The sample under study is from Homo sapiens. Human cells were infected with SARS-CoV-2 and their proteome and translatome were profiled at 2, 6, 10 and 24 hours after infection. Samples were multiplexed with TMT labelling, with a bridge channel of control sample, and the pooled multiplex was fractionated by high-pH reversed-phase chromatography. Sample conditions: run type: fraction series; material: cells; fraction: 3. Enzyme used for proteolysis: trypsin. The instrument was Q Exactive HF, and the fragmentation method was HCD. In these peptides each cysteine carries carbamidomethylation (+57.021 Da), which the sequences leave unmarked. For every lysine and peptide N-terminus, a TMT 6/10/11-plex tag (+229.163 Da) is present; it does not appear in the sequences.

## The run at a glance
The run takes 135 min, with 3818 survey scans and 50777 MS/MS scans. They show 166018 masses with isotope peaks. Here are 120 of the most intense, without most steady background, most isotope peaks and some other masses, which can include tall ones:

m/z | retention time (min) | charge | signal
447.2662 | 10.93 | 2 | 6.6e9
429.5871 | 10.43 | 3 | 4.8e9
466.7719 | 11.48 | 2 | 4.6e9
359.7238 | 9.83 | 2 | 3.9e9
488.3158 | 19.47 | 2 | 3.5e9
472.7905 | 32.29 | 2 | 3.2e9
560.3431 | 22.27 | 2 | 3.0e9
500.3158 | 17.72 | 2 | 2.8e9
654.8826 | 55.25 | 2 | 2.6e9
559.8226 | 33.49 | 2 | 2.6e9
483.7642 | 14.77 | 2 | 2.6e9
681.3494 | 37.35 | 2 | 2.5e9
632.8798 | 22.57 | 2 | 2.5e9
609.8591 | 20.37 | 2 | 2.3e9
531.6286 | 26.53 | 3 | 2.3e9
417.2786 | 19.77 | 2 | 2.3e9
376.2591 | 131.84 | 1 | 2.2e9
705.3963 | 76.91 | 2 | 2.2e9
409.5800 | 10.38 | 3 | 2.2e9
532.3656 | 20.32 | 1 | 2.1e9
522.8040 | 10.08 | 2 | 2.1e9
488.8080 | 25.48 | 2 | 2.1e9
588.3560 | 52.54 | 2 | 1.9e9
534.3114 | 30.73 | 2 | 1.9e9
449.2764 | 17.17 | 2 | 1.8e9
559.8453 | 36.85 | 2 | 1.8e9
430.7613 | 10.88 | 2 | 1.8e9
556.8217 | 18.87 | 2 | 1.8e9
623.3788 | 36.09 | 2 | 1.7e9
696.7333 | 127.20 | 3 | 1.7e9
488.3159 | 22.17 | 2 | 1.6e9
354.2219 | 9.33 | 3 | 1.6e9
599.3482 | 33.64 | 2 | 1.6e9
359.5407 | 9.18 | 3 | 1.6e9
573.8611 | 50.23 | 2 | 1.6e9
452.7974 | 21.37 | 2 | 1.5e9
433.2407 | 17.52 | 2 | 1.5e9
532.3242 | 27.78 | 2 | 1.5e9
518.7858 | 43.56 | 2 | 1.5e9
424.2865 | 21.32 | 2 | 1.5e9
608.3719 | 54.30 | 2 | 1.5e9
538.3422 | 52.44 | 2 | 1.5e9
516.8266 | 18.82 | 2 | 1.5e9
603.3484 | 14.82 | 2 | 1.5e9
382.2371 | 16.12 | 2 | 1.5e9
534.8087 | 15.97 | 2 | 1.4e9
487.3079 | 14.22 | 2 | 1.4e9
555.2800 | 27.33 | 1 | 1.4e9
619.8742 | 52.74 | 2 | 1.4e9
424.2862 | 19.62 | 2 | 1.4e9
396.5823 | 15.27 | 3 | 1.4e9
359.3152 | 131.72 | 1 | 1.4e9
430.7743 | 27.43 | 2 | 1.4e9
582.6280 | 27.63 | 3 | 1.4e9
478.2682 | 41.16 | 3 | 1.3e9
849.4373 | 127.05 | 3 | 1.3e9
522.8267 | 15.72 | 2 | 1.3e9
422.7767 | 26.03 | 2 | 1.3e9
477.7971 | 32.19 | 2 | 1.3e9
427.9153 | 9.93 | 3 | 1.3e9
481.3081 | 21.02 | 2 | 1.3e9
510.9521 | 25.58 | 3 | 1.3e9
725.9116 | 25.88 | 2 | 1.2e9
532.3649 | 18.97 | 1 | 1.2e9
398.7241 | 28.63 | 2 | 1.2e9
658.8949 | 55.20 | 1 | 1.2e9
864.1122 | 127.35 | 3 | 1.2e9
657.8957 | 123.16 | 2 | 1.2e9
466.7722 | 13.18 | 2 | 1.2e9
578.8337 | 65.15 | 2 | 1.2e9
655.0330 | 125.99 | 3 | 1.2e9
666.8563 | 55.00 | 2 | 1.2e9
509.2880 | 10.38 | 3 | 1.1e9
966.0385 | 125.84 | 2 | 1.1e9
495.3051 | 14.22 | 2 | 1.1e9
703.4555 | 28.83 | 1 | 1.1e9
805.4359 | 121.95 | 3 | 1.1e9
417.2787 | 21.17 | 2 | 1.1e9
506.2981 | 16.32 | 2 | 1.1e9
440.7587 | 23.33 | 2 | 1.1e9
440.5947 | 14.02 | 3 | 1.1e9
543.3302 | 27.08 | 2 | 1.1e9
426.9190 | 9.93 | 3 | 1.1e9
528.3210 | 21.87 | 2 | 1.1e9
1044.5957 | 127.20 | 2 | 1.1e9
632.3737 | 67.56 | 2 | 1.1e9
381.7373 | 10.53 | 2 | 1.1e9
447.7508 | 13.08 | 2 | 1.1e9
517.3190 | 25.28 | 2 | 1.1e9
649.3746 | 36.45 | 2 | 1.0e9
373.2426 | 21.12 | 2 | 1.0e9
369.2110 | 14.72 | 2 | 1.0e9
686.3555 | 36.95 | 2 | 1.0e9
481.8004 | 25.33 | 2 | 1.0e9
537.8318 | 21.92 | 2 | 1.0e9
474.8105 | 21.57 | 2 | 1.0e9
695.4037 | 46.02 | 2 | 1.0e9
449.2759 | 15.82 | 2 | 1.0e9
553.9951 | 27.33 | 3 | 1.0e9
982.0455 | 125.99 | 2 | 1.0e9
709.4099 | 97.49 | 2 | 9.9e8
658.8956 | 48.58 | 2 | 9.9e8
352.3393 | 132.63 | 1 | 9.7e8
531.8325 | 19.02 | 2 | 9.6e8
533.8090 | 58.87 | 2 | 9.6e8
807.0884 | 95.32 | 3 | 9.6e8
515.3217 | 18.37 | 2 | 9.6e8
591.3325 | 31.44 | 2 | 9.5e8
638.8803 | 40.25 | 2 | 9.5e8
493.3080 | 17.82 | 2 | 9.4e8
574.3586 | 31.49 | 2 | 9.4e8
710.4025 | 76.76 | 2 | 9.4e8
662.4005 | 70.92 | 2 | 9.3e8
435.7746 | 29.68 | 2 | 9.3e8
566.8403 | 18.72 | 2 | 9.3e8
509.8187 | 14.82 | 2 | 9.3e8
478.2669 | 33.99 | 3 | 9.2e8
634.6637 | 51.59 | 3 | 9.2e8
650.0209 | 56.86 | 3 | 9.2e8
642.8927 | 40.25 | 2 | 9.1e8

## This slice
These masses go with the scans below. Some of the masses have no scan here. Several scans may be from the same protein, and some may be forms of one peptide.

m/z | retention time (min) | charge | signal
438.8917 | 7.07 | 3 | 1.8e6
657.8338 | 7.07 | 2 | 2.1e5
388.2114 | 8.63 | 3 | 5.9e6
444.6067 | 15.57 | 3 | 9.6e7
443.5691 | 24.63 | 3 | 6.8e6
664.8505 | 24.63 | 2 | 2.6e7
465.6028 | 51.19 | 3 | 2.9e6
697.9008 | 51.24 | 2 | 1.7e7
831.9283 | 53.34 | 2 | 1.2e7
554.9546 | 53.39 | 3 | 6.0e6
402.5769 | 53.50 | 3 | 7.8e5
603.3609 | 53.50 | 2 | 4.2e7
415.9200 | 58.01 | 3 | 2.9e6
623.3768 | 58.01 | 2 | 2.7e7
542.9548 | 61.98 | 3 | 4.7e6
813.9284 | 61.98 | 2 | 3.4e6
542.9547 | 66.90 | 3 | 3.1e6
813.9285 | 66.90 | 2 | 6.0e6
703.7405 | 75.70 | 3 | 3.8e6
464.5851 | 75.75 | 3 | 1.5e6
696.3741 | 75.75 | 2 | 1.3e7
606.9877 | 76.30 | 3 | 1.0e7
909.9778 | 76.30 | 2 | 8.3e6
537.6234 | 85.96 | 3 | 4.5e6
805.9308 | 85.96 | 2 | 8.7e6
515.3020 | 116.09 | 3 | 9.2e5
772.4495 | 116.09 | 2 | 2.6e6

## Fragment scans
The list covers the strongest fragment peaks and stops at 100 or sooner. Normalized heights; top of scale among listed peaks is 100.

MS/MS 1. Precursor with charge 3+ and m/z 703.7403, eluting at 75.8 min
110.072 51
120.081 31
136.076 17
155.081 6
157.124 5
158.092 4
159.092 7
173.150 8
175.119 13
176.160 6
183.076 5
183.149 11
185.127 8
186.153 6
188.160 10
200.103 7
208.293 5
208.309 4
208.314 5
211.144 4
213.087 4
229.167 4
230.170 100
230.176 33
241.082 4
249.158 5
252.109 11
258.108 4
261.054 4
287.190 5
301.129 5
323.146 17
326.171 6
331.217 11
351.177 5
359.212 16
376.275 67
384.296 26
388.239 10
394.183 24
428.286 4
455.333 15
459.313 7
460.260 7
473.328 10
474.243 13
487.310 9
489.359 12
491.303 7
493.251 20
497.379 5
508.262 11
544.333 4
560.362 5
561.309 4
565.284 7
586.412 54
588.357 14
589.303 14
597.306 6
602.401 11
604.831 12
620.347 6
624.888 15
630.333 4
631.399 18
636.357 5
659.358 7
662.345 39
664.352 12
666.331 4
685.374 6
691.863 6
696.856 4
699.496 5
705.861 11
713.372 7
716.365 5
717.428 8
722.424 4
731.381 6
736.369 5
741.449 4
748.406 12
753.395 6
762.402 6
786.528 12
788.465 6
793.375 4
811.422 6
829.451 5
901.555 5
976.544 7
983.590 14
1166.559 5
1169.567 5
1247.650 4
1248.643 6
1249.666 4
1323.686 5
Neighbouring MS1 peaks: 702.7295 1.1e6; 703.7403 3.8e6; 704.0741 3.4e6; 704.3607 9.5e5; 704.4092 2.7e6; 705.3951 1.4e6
Fragment annotation: y1 +K at 376.28 | y2 +I at 489.36 | y3 +P at 586.41 | y4 +L at 699.50 | y5 +S at 786.53 | y6 +D at 901.56 | b1 +E at 359.21 | b2 +T at 460.26 | b3 +E at 589.30 | b4 +F at 736.37 | b6++ +KD at 604.83 | b7 +D at 1323.69 | b7++ at 662.35 | b8++ +S at 705.86 | b9++ +L at 762.40 | b8-H2O++ at 696.86 | b9-H2O++ at 753.40 | a1 at 331.22 | a3 at 561.31 | immonium F at 120.08 | tag ion at 230.17
Peptide call: ETEFKDDSLPIK
How sure: 99%
Source protein: CD2-associated protein (CD2AP, Q9Y5K6)

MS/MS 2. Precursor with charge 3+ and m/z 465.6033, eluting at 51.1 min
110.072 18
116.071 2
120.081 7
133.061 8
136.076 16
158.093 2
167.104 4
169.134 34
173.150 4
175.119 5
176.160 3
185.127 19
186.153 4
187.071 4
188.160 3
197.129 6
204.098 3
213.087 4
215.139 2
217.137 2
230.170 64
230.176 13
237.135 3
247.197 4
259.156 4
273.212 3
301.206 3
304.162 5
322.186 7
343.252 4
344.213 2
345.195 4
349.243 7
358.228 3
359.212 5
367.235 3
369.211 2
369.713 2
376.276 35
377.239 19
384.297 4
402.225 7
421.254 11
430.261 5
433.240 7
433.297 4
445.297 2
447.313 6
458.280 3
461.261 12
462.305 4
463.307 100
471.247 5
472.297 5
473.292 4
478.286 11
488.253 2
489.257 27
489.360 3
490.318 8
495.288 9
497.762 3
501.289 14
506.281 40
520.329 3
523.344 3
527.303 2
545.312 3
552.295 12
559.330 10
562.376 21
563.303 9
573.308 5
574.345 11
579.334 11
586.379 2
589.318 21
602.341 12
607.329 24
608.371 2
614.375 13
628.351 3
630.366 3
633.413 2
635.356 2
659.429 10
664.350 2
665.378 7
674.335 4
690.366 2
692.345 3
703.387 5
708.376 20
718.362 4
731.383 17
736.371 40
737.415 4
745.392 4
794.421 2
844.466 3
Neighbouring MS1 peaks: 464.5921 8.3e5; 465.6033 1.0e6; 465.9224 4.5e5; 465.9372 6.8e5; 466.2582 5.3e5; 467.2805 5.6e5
Fragment annotation: y1 +K at 376.28 | y2 +S at 463.31 | y3 +V at 562.38 | y4 +P at 659.43 | b1 +F at 377.24 | b2 +E at 506.28 | b3 +T at 607.33 | b4 +E at 736.37 | y2-H2O at 445.30 | b3-H2O at 589.32 | b4-H2O at 718.36 | a1 at 349.24 | a2 at 478.29 | a3 at 579.33 | a4 at 708.38 | immonium F at 120.08 | tag ion at 230.17
Peptide call: FETEPVSK
How sure: 99%
Source protein: CD2-associated protein (CD2AP, Q9Y5K6)

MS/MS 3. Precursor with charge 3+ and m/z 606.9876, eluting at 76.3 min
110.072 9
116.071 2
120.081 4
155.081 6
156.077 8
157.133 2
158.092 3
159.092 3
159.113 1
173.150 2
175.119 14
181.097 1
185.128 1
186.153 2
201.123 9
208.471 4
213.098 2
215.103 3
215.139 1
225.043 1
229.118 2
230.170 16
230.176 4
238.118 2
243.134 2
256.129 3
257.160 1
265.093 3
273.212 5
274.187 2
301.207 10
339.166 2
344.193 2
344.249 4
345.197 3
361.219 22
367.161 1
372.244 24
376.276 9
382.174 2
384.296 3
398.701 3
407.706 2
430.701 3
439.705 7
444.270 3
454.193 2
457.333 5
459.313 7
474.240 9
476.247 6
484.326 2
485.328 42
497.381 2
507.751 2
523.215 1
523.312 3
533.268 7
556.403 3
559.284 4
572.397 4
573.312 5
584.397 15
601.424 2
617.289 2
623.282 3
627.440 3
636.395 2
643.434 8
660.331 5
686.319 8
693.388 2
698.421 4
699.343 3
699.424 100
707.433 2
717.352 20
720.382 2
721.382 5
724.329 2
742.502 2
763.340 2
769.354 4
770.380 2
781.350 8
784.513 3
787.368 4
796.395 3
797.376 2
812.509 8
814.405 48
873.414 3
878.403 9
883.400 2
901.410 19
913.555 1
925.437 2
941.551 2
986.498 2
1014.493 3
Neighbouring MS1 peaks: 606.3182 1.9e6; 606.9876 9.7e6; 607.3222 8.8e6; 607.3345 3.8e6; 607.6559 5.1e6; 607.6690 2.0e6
Fragment annotation: y1 +R at 175.12 | y2 +V at 274.19 | y3 +S at 361.22 | y4 +D at 476.25 | y5 +M[Oxidation] at 623.28 | y6 +T at 724.33 | y7 +G at 781.35 | y8 +P at 878.40 | y8++ at 439.71 | b1 +A at 301.21 | b2 +A at 372.24 | b3 +L at 485.33 | b4 +V at 584.40 | b5 +D at 699.42 | b6 +L at 812.51 | b7 +E at 941.55 | y1-NH3 at 158.09 | y2-NH3 at 257.16 | y3-NH3 at 344.19 | y5-CH4SO at 559.28 | y6-CH4SO at 660.33 | y7-CH4SO at 717.35 | y7-H2O at 763.34 | y7-H2O++ at 382.17 | y8-CH4SO at 814.41 | y8-CH4SO++ at 407.71 | y8-H2O++ at 430.70 | a1 at 273.21 | a2 at 344.25 | a3 at 457.33 | a4 at 556.40 | a6 at 784.51 | a7 at 913.56 | int(PG) at 155.08 | int(AL-CO) at 157.13 | int(AL) at 185.13 | int(DL-CO) at 201.12 | int(VD) at 215.10 | int(LE-CO) at 215.14 | int(DL) at 229.12 | int(PGT-H2O) at 238.12 | int(LE) at 243.13 | int(PGT) at 256.13 | tag ion at 230.17
Peptide call: AALVDLEPGTM[Oxidation]DSVR
How sure: 99%
Source protein: Tubulin beta-6 chain (TUBB6, Q9BUF5)
Probable second peptide in the scan: DEPDTNLVALM[Oxidation]K/3 at m/z 607.33, with y1 at 376.28 | b2 at 474.24 | y2 at 523.31 | y3 at 636.40 | b4 at 686.32 | y4 at 707.43 | b5 at 787.37 | b6 at 901.41 | b7 at 1014.49

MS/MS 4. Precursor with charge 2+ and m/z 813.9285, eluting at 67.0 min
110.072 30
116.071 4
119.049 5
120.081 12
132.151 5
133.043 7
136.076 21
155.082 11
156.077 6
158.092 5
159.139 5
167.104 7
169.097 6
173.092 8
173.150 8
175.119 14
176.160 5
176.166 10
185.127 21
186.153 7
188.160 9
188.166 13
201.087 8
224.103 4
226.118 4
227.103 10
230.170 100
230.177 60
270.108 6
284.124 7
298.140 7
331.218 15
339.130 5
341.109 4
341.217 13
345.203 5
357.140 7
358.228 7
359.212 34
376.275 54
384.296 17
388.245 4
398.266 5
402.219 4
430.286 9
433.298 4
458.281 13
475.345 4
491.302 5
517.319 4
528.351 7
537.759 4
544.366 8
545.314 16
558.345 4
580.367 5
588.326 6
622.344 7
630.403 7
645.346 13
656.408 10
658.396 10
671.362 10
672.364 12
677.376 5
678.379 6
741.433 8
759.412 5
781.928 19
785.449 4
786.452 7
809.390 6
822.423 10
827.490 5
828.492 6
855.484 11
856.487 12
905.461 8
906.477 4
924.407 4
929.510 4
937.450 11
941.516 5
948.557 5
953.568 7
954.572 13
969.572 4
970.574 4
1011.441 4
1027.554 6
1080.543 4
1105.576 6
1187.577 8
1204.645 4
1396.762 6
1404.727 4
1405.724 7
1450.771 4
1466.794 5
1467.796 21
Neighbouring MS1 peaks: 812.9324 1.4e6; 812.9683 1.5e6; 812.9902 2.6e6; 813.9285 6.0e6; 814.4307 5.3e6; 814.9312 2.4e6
Fragment annotation: y1 +K at 376.28 | y2 +D at 491.30 | y3 +M at 622.34 | y5 +AE at 822.42 | b1 +E at 359.21 | b2 +V at 458.28 | b3 +S at 545.31 | b4 +L at 658.40 | y6-CH4SO at 905.46 | y8-CH4SO at 1105.58 | y9-CH4SO at 1204.65 | b5-CH4SO at 741.43 | b7-CH4SO at 941.52 | b9-CH4SO at 1187.58 | a1 at 331.22 | a2 at 430.29 | a3 at 517.32 | a4 at 630.40 | p-CH4SO++ at 781.93 | tag ion at 230.17
Peptide call: EVSLM[Oxidation]AEMDK
How sure: 99%
Source protein: SPATS2-like protein (SPATS2L, Q9NUQ6)

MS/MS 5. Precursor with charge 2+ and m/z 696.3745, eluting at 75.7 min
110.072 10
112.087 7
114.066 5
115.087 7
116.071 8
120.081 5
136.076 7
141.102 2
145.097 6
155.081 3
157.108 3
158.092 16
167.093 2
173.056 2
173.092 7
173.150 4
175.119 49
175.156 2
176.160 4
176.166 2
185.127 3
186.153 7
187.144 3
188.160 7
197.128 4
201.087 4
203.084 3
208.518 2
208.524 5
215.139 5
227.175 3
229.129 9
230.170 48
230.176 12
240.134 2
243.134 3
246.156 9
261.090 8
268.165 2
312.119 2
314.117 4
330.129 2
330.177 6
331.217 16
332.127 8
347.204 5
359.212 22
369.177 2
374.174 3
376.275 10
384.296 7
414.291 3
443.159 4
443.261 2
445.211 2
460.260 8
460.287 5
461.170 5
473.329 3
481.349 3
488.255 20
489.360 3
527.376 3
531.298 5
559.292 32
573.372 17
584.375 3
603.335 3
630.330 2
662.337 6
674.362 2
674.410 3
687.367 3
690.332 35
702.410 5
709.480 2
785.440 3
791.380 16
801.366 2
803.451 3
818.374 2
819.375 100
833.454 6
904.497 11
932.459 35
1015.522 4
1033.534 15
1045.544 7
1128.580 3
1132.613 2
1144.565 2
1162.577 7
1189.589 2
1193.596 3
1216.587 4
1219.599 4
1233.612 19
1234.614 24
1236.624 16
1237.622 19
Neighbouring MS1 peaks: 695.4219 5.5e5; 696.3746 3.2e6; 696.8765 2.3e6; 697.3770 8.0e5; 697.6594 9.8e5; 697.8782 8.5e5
Fragment annotation: y1 +R at 175.12 | y2 +A at 246.16 | y3 +T at 347.20 | y4 +L at 460.29 | y5 +I at 573.37 | y6 +E at 702.41 | y7 +M at 833.45 | y8 +A at 904.50 | y9 +E at 1033.53 | b1 +E at 359.21 | b2 +E at 488.26 | b3 +A at 559.29 | b4 +M at 690.33 | b5 +E at 819.38 | b6 +I at 932.46 | b7 +L at 1045.54 | y1-H2O at 157.11 | y1-NH3 at 158.09 | y2-NH3 at 229.13 | y3-NH3 at 330.18 | y4-NH3 at 443.26 | y9-H2O at 1015.52 | b5-H2O at 801.37 | b8-H2O at 1128.58 | a1 at 331.22 | a2 at 460.26 | a3 at 531.30 | a4 at 662.34 | a5 at 791.38 | p-H2O++ at 687.37 | int(TA-CO) at 145.10 | int(TA-H2O) at 155.08 | int(TA) at 173.09 | int(LT-CO) at 187.14 | int(LT-H2O) at 197.13 | int(EA) at 201.09 | int(AM) at 203.08 | int(LT) at 215.14 | int(IL) at 227.18 | int(EI) at 243.13 | int(ME) at 261.09 | int(EAM-H2O) at 314.12 | int(EAM) at 332.13 | int(MEI) at 374.17 | int(AMEI) at 445.21 | int(EAME) at 461.17 | immonium R-NH3 at 112.09 | tag ion at 230.17
Peptide call: EEAMEILTAR
How sure: 99%
Source protein: SPATS2-like protein (SPATS2L, Q9NUQ6)

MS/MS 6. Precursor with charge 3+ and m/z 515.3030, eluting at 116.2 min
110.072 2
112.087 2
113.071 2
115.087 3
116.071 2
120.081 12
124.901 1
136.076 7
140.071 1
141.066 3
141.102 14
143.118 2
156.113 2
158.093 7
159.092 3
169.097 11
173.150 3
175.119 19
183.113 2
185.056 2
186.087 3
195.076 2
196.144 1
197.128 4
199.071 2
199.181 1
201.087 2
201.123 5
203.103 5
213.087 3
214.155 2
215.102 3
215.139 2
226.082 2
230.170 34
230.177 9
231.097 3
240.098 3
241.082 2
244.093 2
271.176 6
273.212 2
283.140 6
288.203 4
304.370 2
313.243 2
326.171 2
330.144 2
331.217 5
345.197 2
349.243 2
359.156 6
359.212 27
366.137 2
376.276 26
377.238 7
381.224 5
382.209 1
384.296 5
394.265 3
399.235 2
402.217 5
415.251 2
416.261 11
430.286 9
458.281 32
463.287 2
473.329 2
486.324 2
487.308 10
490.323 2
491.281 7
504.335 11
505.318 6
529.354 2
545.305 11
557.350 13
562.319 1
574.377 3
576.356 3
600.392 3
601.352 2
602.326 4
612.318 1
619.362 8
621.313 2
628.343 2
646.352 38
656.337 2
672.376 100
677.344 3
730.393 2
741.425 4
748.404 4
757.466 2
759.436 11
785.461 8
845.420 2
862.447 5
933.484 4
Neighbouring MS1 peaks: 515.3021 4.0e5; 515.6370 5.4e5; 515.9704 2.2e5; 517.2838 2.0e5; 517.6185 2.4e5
Fragment annotation: y1 +R at 175.12 | y2 +L at 288.20 | y3 +Q at 416.26 | y4 +E at 545.31 | y5 +T at 646.35 | y6 +L at 759.44 | b1 +E at 359.21 | b2 +V at 458.28 | b3 +V at 557.35 | b4 +D at 672.38 | b5 +I at 785.46 | y1-NH3 at 158.09 | y2-NH3 at 271.18 | y3-NH3 at 399.24 | y5-H2O at 628.34 | y6-H2O at 741.43 | a1 at 331.22 | a2 at 430.29 | a3 at 529.35 | a5 at 757.47 | int(LT-H2O) at 197.13 | int(TE-CO) at 203.10 | int(TE-H2O) at 213.09 | int(VD) at 215.10 | int(LT) at 215.14 | int(TE) at 231.10 | int(TEQ) at 359.16 | immonium R-NH3 at 112.09 | tag ion at 230.17
Peptide call: EVVDILTEQLR
How sure: 99%
Source protein: UL16-binding protein 2 (ULBP2, Q9BZM5)

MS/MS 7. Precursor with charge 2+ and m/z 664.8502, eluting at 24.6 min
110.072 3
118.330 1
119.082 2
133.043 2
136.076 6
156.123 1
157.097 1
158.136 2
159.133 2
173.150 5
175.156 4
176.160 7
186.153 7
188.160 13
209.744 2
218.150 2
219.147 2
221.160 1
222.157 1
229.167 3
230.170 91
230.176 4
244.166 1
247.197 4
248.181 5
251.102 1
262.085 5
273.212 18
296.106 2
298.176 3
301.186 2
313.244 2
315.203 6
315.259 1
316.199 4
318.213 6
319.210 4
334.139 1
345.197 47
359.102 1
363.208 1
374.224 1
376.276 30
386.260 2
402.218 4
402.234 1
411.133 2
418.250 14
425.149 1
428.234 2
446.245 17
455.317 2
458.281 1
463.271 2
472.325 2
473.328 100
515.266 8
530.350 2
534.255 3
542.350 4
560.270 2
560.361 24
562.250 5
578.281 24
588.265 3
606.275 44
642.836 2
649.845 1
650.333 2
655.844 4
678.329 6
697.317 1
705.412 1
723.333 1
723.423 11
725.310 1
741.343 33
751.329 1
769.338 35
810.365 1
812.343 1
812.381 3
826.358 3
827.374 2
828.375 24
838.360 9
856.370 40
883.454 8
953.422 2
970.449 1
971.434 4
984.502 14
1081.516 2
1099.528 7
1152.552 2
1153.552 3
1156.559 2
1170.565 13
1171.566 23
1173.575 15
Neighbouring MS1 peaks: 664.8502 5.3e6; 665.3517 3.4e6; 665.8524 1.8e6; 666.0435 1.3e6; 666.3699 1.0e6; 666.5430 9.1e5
Fragment annotation: y1 +K at 376.28 | y2 +P at 473.33 | y3 +S at 560.36 | y4 +Y at 723.42 | y5 +C at 883.45 | y6 +T at 984.50 | b1 +D at 345.20 | b2 +T at 446.25 | b3 +C at 606.28 | b4 +Y at 769.34 | b5 +S at 856.37 | b6 +P at 953.42 | y2-H2O at 455.32 | y3-H2O at 542.35 | y4-H2O at 705.41 | b2-H2O at 428.23 | b3-H2O at 588.27 | b4-H2O at 751.33 | b5-H2O at 838.36 | a2 at 418.25 | a3 at 578.28 | a4 at 741.34 | a5 at 828.38 | p-H2O++ at 655.84 | int(YS) at 251.10 | int(TC) at 262.09 | int(CYS) at 411.13 | int(TCY) at 425.15 | immonium C(cam) at 133.04 | immonium Y at 136.08 | tag ion at 230.17
Peptide call: DTCYSPK
How sure: 99%
Source protein: CD2-associated protein (CD2AP, Q9Y5K6)

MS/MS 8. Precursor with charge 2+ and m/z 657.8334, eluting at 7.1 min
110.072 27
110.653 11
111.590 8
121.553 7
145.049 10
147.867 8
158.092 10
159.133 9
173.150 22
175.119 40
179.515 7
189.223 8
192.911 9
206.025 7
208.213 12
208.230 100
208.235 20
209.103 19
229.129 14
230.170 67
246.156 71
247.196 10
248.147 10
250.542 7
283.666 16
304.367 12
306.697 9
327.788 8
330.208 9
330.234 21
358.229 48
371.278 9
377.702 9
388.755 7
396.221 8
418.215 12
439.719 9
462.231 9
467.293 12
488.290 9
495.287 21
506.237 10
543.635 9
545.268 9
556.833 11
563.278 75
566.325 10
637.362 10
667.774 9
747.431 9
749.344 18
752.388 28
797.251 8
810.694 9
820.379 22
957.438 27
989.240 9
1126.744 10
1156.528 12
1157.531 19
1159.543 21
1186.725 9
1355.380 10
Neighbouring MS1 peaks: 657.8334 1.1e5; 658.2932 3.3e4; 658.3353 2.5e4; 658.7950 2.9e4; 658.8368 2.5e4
Fragment annotation: y1 +R at 175.12 | y2 +A at 246.16 | y4 +SE at 462.23 | y5 +T at 563.28 | y7 +AD at 749.34 | y8 +A at 820.38 | y9 +H at 957.44 | b1 +Q at 358.23 | b2 +H at 495.29 | b3 +A at 566.33 | b4 +A at 637.36 | b5 +D at 752.39 | y1-NH3 at 158.09 | y2-NH3 at 229.13 | y5-H2O at 545.27 | b6-H2O++ at 418.22 | a1 at 330.23 | a2 at 467.29 | int(HA) at 209.10 | immonium H at 110.07 | tag ion at 230.17
Peptide call: QHAADTSEAR
How sure: 99%
Source protein: SPATS2-like protein (SPATS2L, Q9NUQ6)

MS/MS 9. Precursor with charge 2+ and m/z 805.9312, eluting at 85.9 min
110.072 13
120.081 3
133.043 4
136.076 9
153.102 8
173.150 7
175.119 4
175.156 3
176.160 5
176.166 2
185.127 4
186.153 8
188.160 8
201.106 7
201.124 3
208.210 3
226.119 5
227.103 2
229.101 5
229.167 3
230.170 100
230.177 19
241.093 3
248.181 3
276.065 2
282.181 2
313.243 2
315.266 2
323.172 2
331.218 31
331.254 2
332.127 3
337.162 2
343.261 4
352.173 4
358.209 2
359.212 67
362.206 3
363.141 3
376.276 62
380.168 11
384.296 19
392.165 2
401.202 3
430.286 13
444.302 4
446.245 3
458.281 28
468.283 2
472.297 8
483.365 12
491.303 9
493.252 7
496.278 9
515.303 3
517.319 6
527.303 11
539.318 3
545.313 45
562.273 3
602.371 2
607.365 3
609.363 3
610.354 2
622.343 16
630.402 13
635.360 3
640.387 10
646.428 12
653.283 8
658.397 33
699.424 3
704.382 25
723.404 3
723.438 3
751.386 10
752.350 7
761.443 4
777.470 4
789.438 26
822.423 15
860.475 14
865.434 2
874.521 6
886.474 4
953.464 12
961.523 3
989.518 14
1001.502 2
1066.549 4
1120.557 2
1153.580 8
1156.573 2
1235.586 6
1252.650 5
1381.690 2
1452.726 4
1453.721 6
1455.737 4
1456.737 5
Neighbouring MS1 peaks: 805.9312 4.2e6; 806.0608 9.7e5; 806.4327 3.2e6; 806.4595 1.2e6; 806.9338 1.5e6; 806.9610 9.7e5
Relative to scan 4, this peptide measures about 15.99 Da lighter. Shared peaks include that scan's b1, b2, b3, b4, y1, y2, y3 and y5.
Fragment annotation: y1 +K at 376.28 | y2 +D at 491.30 | y3 +M at 622.34 | y4 +E at 751.39 | y5 +A at 822.42 | y6 +M at 953.46 | y7 +L at 1066.55 | y8 +S at 1153.58 | y9 +V at 1252.65 | b1 +E at 359.21 | b2 +V at 458.28 | b3 +S at 545.31 | b4 +L at 658.40 | b5 +M at 789.44 | b6 +A at 860.48 | b7 +E at 989.52 | b8 +M at 1120.56 | b9 +D at 1235.59 | b3-H2O at 527.30 | b4-H2O at 640.39 | a1 at 331.22 | a2 at 430.29 | a3 at 517.32 | a4 at 630.40 | a5 at 761.44 | a7 at 961.52 | int(SL) at 201.12 | int(MAE) at 332.13 | tag ion at 230.17
Peptide call: EVSLMAEMDK
How sure: 99%
Source protein: SPATS2-like protein (SPATS2L, Q9NUQ6)

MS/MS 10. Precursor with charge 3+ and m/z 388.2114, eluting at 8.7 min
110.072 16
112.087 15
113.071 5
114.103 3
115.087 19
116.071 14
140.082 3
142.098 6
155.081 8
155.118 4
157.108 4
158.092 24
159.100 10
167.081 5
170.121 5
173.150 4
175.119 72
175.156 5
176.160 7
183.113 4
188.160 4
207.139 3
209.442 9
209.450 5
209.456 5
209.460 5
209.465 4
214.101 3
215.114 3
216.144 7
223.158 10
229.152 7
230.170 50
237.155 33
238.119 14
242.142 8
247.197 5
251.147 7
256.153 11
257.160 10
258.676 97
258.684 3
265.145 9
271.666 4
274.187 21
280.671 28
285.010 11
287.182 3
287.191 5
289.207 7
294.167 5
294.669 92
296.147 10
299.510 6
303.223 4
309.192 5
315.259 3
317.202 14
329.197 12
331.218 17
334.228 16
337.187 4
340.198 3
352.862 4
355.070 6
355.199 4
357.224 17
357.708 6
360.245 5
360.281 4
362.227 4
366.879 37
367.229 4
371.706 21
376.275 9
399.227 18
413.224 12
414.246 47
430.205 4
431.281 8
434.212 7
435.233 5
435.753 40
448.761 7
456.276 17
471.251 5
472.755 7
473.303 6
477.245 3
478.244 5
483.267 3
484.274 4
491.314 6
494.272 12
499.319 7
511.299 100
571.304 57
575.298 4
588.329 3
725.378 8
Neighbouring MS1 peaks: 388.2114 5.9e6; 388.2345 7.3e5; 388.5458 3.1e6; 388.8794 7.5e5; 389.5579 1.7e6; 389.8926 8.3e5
Fragment annotation: y1 +R at 175.12 | y2 +V at 274.19 | y4 +GM[Oxidation] at 478.24 | y5 +P at 575.30 | b1 +S at 317.20 | b2 +R at 473.30 | b2++ at 237.16 | b3 +D at 588.33 | b3++ at 294.67 | b5++ +PG at 371.71 | y1-H2O at 157.11 | y1-NH3 at 158.09 | y2-NH3 at 257.16 | y3-CH4SO at 357.22 | y4-CH4SO at 414.25 | y5-CH4SO at 511.30 | b2-NH3 at 456.28 | b3-NH3 at 571.30 | b5-NH3 at 725.38 | a1 at 289.21 | p-CH4SO+++ at 366.88 | immonium R-NH3 at 112.09 | tag ion at 230.17
Peptide call: SRDPGM[Oxidation]VR
How sure: 99%
Source protein: DNA replication licensing factor MCM7 (MCM7, P33993)

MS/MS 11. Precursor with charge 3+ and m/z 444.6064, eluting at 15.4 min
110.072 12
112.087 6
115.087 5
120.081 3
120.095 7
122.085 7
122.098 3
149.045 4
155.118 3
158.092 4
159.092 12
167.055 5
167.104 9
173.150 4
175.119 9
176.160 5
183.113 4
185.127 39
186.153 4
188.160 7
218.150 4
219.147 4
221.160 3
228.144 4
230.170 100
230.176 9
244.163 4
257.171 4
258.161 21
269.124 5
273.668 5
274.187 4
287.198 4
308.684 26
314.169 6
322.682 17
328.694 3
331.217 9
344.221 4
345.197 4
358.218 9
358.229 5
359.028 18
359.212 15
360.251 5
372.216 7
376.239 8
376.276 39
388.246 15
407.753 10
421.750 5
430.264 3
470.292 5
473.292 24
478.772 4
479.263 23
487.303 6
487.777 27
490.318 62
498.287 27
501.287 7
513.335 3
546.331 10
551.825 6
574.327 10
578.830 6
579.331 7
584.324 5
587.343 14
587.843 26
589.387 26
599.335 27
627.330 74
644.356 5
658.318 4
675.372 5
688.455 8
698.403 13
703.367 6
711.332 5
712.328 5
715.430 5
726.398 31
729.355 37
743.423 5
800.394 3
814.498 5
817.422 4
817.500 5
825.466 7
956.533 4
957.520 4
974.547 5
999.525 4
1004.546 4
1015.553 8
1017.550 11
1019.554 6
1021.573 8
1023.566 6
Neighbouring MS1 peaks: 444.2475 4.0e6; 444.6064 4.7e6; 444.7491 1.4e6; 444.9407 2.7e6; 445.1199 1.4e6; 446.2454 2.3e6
Fragment annotation: y1 +K at 376.28 | y2 +N at 490.32 | y3 +V at 589.39 | y4 +V at 688.46 | y5 +E at 817.50 | y6++ +R at 487.30 | b1 +E at 359.21 | b2++ +R at 258.16 | b3 +E at 644.36 | b3++ at 322.68 | b4 +V at 743.42 | b4++ at 372.22 | b5++ +V at 421.75 | b6 +N at 956.53 | b6++ at 478.77 | y2-NH3 at 473.29 | b2-NH3 at 498.29 | b3-NH3 at 627.33 | b3-NH3++ at 314.17 | b4-NH3 at 726.40 | b5-NH3 at 825.47 | a1 at 331.22 | a4 at 715.43 | immonium R-NH3 at 112.09 | tag ion at 230.17
Peptide call: EREVVNK
How sure: 99%
Source protein: DNA replication licensing factor MCM7 (MCM7, P33993)

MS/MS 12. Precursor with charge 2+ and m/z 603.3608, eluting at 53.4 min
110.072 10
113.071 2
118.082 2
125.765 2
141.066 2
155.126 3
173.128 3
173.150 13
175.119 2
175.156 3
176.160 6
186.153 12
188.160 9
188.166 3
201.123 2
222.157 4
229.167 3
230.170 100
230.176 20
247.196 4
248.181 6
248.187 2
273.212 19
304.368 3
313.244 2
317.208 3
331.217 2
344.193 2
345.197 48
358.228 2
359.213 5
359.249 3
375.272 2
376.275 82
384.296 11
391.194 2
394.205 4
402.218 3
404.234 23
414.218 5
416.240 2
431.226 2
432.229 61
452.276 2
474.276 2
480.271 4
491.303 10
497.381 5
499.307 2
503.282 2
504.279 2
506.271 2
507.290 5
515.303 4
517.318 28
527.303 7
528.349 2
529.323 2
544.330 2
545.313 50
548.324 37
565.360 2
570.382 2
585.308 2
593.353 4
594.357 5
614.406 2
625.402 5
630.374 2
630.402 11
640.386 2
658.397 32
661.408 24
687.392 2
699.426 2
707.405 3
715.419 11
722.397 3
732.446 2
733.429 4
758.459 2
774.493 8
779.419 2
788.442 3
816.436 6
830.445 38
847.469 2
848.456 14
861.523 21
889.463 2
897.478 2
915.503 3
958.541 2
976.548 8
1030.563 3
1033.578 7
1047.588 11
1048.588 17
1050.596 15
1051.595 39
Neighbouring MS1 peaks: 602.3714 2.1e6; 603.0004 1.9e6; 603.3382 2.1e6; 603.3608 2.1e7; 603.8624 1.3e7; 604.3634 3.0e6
Fragment annotation: y1 +K at 376.28 | y2 +D at 491.30 | y3 +G at 548.32 | y4 +L at 661.41 | y5 +L at 774.49 | y6 +S at 861.52 | b1 +D at 345.20 | b2 +S at 432.23 | b3 +L at 545.31 | b4 +L at 658.40 | b5 +G at 715.42 | b6 +D at 830.45 | y1-NH3 at 359.25 | y2-NH3 at 474.28 | b2-H2O at 414.22 | b3-H2O at 527.30 | b4-H2O at 640.39 | a2 at 404.23 | a3 at 517.32 | a4 at 630.40 | p-H2O++ at 594.36 | int(SL-CO) at 173.13 | int(SL) at 201.12 | tag ion at 230.17
Peptide call: DSLLGDK
How sure: 95%
Source protein: DNA replication licensing factor MCM7 (MCM7, P33993) (or a close relative)

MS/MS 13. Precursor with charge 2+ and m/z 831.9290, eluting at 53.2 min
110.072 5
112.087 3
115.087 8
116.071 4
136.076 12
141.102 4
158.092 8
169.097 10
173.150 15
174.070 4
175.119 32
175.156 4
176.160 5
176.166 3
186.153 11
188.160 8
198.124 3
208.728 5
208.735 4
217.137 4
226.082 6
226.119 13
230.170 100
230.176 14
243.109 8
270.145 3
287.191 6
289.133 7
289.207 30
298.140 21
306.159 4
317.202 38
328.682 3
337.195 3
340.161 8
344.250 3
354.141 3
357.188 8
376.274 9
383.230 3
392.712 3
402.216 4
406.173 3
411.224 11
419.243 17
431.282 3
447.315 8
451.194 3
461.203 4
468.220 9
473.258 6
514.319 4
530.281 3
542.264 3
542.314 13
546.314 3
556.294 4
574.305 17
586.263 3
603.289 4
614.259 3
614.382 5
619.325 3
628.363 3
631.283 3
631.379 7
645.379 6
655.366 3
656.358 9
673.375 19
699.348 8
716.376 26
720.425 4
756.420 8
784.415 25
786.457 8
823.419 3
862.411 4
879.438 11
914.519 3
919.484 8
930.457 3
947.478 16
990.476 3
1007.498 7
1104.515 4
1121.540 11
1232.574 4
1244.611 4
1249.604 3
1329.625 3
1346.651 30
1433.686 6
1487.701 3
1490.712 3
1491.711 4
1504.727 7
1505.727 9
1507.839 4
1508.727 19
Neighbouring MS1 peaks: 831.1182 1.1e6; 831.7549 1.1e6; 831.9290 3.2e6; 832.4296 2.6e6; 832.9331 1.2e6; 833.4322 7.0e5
Fragment annotation: y1 +R at 175.12 | y2 +M at 306.16 | y3 +L at 419.24 | y5 +AE at 619.33 | y6 +P at 716.38 | y7 +Y at 879.44 | y8 +Q at 1007.50 | y9 +N at 1121.54 | y10 +Q at 1249.60 | y11 +P at 1346.65 | b1 +S at 317.20 | b3 +PQ at 542.31 | b4 +N at 656.36 | b5 +Q at 784.42 | b6 +Y at 947.48 | b9 +PAE at 1244.61 | y1-NH3 at 158.09 | y2-NH3 at 289.13 | y3-NH3 at 402.22 | y6-NH3 at 699.35 | y7-NH3 at 862.41 | y8-NH3 at 990.48 | y9-NH3 at 1104.52 | y10-NH3 at 1232.57 | y11-NH3 at 1329.63 | b6-NH3 at 930.46 | a1 at 289.21 | a3 at 514.32 | a4 at 628.36 | a5 at 756.42 | a6 at 919.48 | p-NH3++ at 823.42 | int(PAE) at 298.14 | int(PQN) at 340.16 | int(NQY) at 406.17 | int(PAEL) at 411.22 | int(YPAE) at 461.20 | int(PQNQ) at 468.22 | int(PAELM) at 542.26 | int(PQNQY) at 631.28 | immonium R-NH3 at 112.09 | immonium Y at 136.08 | tag ion at 230.17
Peptide call: SPQNQYPAELMR
How sure: 99%
Source protein: DNA replication licensing factor MCM7 (MCM7, P33993)

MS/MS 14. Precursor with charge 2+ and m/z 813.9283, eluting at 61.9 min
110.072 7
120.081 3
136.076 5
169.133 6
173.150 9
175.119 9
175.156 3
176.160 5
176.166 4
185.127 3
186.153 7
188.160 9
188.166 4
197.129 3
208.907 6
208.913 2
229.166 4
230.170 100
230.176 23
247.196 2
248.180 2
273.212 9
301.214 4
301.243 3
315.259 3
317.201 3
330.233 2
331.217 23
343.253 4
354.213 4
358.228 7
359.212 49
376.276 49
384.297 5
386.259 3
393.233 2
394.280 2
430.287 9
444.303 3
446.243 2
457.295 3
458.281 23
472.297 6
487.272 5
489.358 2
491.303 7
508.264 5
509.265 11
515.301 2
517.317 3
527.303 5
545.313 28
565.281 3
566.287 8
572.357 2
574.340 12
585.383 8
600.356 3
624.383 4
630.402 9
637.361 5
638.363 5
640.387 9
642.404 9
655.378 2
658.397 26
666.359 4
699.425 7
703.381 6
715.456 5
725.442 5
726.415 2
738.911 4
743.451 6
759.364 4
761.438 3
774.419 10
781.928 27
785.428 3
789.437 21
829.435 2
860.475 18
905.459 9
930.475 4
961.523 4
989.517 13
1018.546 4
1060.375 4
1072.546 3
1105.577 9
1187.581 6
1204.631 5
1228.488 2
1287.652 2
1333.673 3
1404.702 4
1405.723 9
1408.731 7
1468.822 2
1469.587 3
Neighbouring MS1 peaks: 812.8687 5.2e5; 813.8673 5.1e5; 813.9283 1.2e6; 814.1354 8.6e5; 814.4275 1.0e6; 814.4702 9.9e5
Same precursor as scan 4, but 5 min earlier. A modification may sit on another residue here, which would move the fragments between the two sites. Recurring here: that scan's b1, b2, b3, b4, y1 and y2.
Fragment annotation: y1 +K at 376.28 | y2 +D at 491.30 | b1 +E at 359.21 | b2 +V at 458.28 | b3 +S at 545.31 | b4 +L at 658.40 | b5 +M at 789.44 | b6 +A at 860.48 | b7 +E at 989.52 | y3-CH4SO at 574.34 | y4-CH4SO at 703.38 | y5-CH4SO at 774.42 | y6-CH4SO at 905.46 | y7-CH4SO at 1018.55 | y8-CH4SO at 1105.58 | b3-H2O at 527.30 | b4-H2O at 640.39 | b9-CH4SO at 1187.58 | a1 at 331.22 | a2 at 430.29 | a3 at 517.32 | a4 at 630.40 | a5 at 761.44 | a7 at 961.52 | p-CH4SO++ at 781.93 | tag ion at 230.17
Peptide call: EVSLMAEM[Oxidation]DK
How sure: 99%
Source protein: SPATS2-like protein (SPATS2L, Q9NUQ6)

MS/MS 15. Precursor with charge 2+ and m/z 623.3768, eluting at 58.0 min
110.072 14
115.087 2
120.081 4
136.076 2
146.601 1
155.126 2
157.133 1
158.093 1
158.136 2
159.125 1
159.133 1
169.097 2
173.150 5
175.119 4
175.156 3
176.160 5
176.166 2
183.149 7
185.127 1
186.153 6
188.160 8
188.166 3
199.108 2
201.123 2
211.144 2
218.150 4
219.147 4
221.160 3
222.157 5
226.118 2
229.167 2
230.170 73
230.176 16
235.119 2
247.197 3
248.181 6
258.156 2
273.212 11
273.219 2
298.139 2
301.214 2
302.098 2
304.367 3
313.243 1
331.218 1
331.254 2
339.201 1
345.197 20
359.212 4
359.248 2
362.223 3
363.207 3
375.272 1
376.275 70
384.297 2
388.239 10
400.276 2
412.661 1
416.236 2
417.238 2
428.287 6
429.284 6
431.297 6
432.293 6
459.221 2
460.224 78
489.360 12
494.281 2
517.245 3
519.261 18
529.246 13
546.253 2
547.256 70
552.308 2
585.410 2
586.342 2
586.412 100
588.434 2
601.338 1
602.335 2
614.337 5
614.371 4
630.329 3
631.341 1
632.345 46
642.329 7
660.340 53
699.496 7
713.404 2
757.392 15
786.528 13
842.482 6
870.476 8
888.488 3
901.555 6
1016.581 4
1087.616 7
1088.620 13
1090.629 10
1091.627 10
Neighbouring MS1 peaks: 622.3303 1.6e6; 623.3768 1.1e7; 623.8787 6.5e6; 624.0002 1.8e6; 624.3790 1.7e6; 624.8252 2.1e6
Relative to scan 1, the neutral mass is about 863.46 Da lighter. The peaks in common include that scan's y1, y2, y3, y4, y5 and y6. Shifted by that mass: scan 1's b7 to 460.22 (b2 here).
Fragment annotation: y1 +K at 376.28 | y2 +I at 489.36 | y3 +P at 586.41 | y4 +L at 699.50 | y5 +S at 786.53 | y6 +D at 901.56 | b1 +D at 345.20 | b2 +D at 460.22 | b3 +S at 547.26 | b4 +L at 660.34 | b5 +P at 757.39 | b6 +I at 870.48 | y1-NH3 at 359.25 | b3-H2O at 529.25 | b4-H2O at 642.33 | a3 at 519.26 | a4 at 632.35 | a6 at 842.48 | p-H2O++ at 614.37 | int(LP-CO) at 183.15 | int(SL) at 201.12 | int(LP) at 211.14 | tag ion at 230.17
Peptide call: DDSLPIK
How sure: 99%
Source protein: CD2-associated protein (CD2AP, Q9Y5K6)

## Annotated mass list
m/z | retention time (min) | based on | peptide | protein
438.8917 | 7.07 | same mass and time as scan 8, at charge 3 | QHAADTSEAR | SPATS2L
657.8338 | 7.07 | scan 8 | QHAADTSEAR | SPATS2L
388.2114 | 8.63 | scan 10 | SRDPGM[Oxidation]VR | MCM7
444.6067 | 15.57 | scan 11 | EREVVNK | MCM7
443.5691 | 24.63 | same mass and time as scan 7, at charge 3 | DTCYSPK | CD2AP
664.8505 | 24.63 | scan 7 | DTCYSPK | CD2AP
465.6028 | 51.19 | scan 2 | FETEPVSK | CD2AP
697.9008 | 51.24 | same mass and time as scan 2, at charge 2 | FETEPVSK | CD2AP
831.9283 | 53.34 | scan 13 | SPQNQYPAELMR | MCM7
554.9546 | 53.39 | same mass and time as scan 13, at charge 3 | SPQNQYPAELMR | MCM7
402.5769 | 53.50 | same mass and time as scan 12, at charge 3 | DSLLGDK | MCM7 (or a close relative)
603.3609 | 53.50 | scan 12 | DSLLGDK | MCM7 (or a close relative)
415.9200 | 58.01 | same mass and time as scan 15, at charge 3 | DDSLPIK | CD2AP
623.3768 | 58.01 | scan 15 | DDSLPIK | CD2AP
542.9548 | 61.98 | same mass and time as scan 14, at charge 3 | EVSLMAEM[Oxidation]DK | SPATS2L
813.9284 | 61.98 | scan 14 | EVSLMAEM[Oxidation]DK | SPATS2L
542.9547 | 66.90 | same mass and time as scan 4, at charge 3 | EVSLM[Oxidation]AEMDK | SPATS2L
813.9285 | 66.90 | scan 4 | EVSLM[Oxidation]AEMDK | SPATS2L
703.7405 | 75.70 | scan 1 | ETEFKDDSLPIK | CD2AP
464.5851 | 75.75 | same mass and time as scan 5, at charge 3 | EEAMEILTAR | SPATS2L
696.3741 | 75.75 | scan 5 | EEAMEILTAR | SPATS2L
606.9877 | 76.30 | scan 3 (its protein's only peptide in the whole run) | AALVDLEPGTM[Oxidation]DSVR | TUBB6 (rests on one peptide)
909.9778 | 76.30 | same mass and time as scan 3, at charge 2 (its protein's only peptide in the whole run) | AALVDLEPGTM[Oxidation]DSVR | TUBB6 (rests on one peptide)
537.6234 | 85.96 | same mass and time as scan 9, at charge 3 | EVSLMAEMDK | SPATS2L
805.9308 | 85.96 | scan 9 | EVSLMAEMDK | SPATS2L
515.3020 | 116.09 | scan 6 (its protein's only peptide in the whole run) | EVVDILTEQLR | ULBP2 (rests on one peptide)
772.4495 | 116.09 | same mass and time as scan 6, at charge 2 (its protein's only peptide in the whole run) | EVVDILTEQLR | ULBP2 (rests on one peptide)

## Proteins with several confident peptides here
- Scans 1, 2, 7 and 15: 4 peptides of CD2-associated protein (CD2AP, Q9Y5K6). These scans cover residues 60-71, 437-444 and 538-544 of its 639 residues.
- Scans 4, 5, 8, 9 and 14: 3 peptides of SPATS2-like protein (SPATS2L, Q9NUQ6). These scans cover residues 268-277, 280-289 and 512-521 of its 558 residues.
- Scans 10, 11, 12 and 13: 4 peptides of DNA replication licensing factor MCM7 (MCM7, P33993). These scans cover residues 90-96, 113-132 and 642-648 of its 719 residues. 1 of the peptides could also come from a close relative.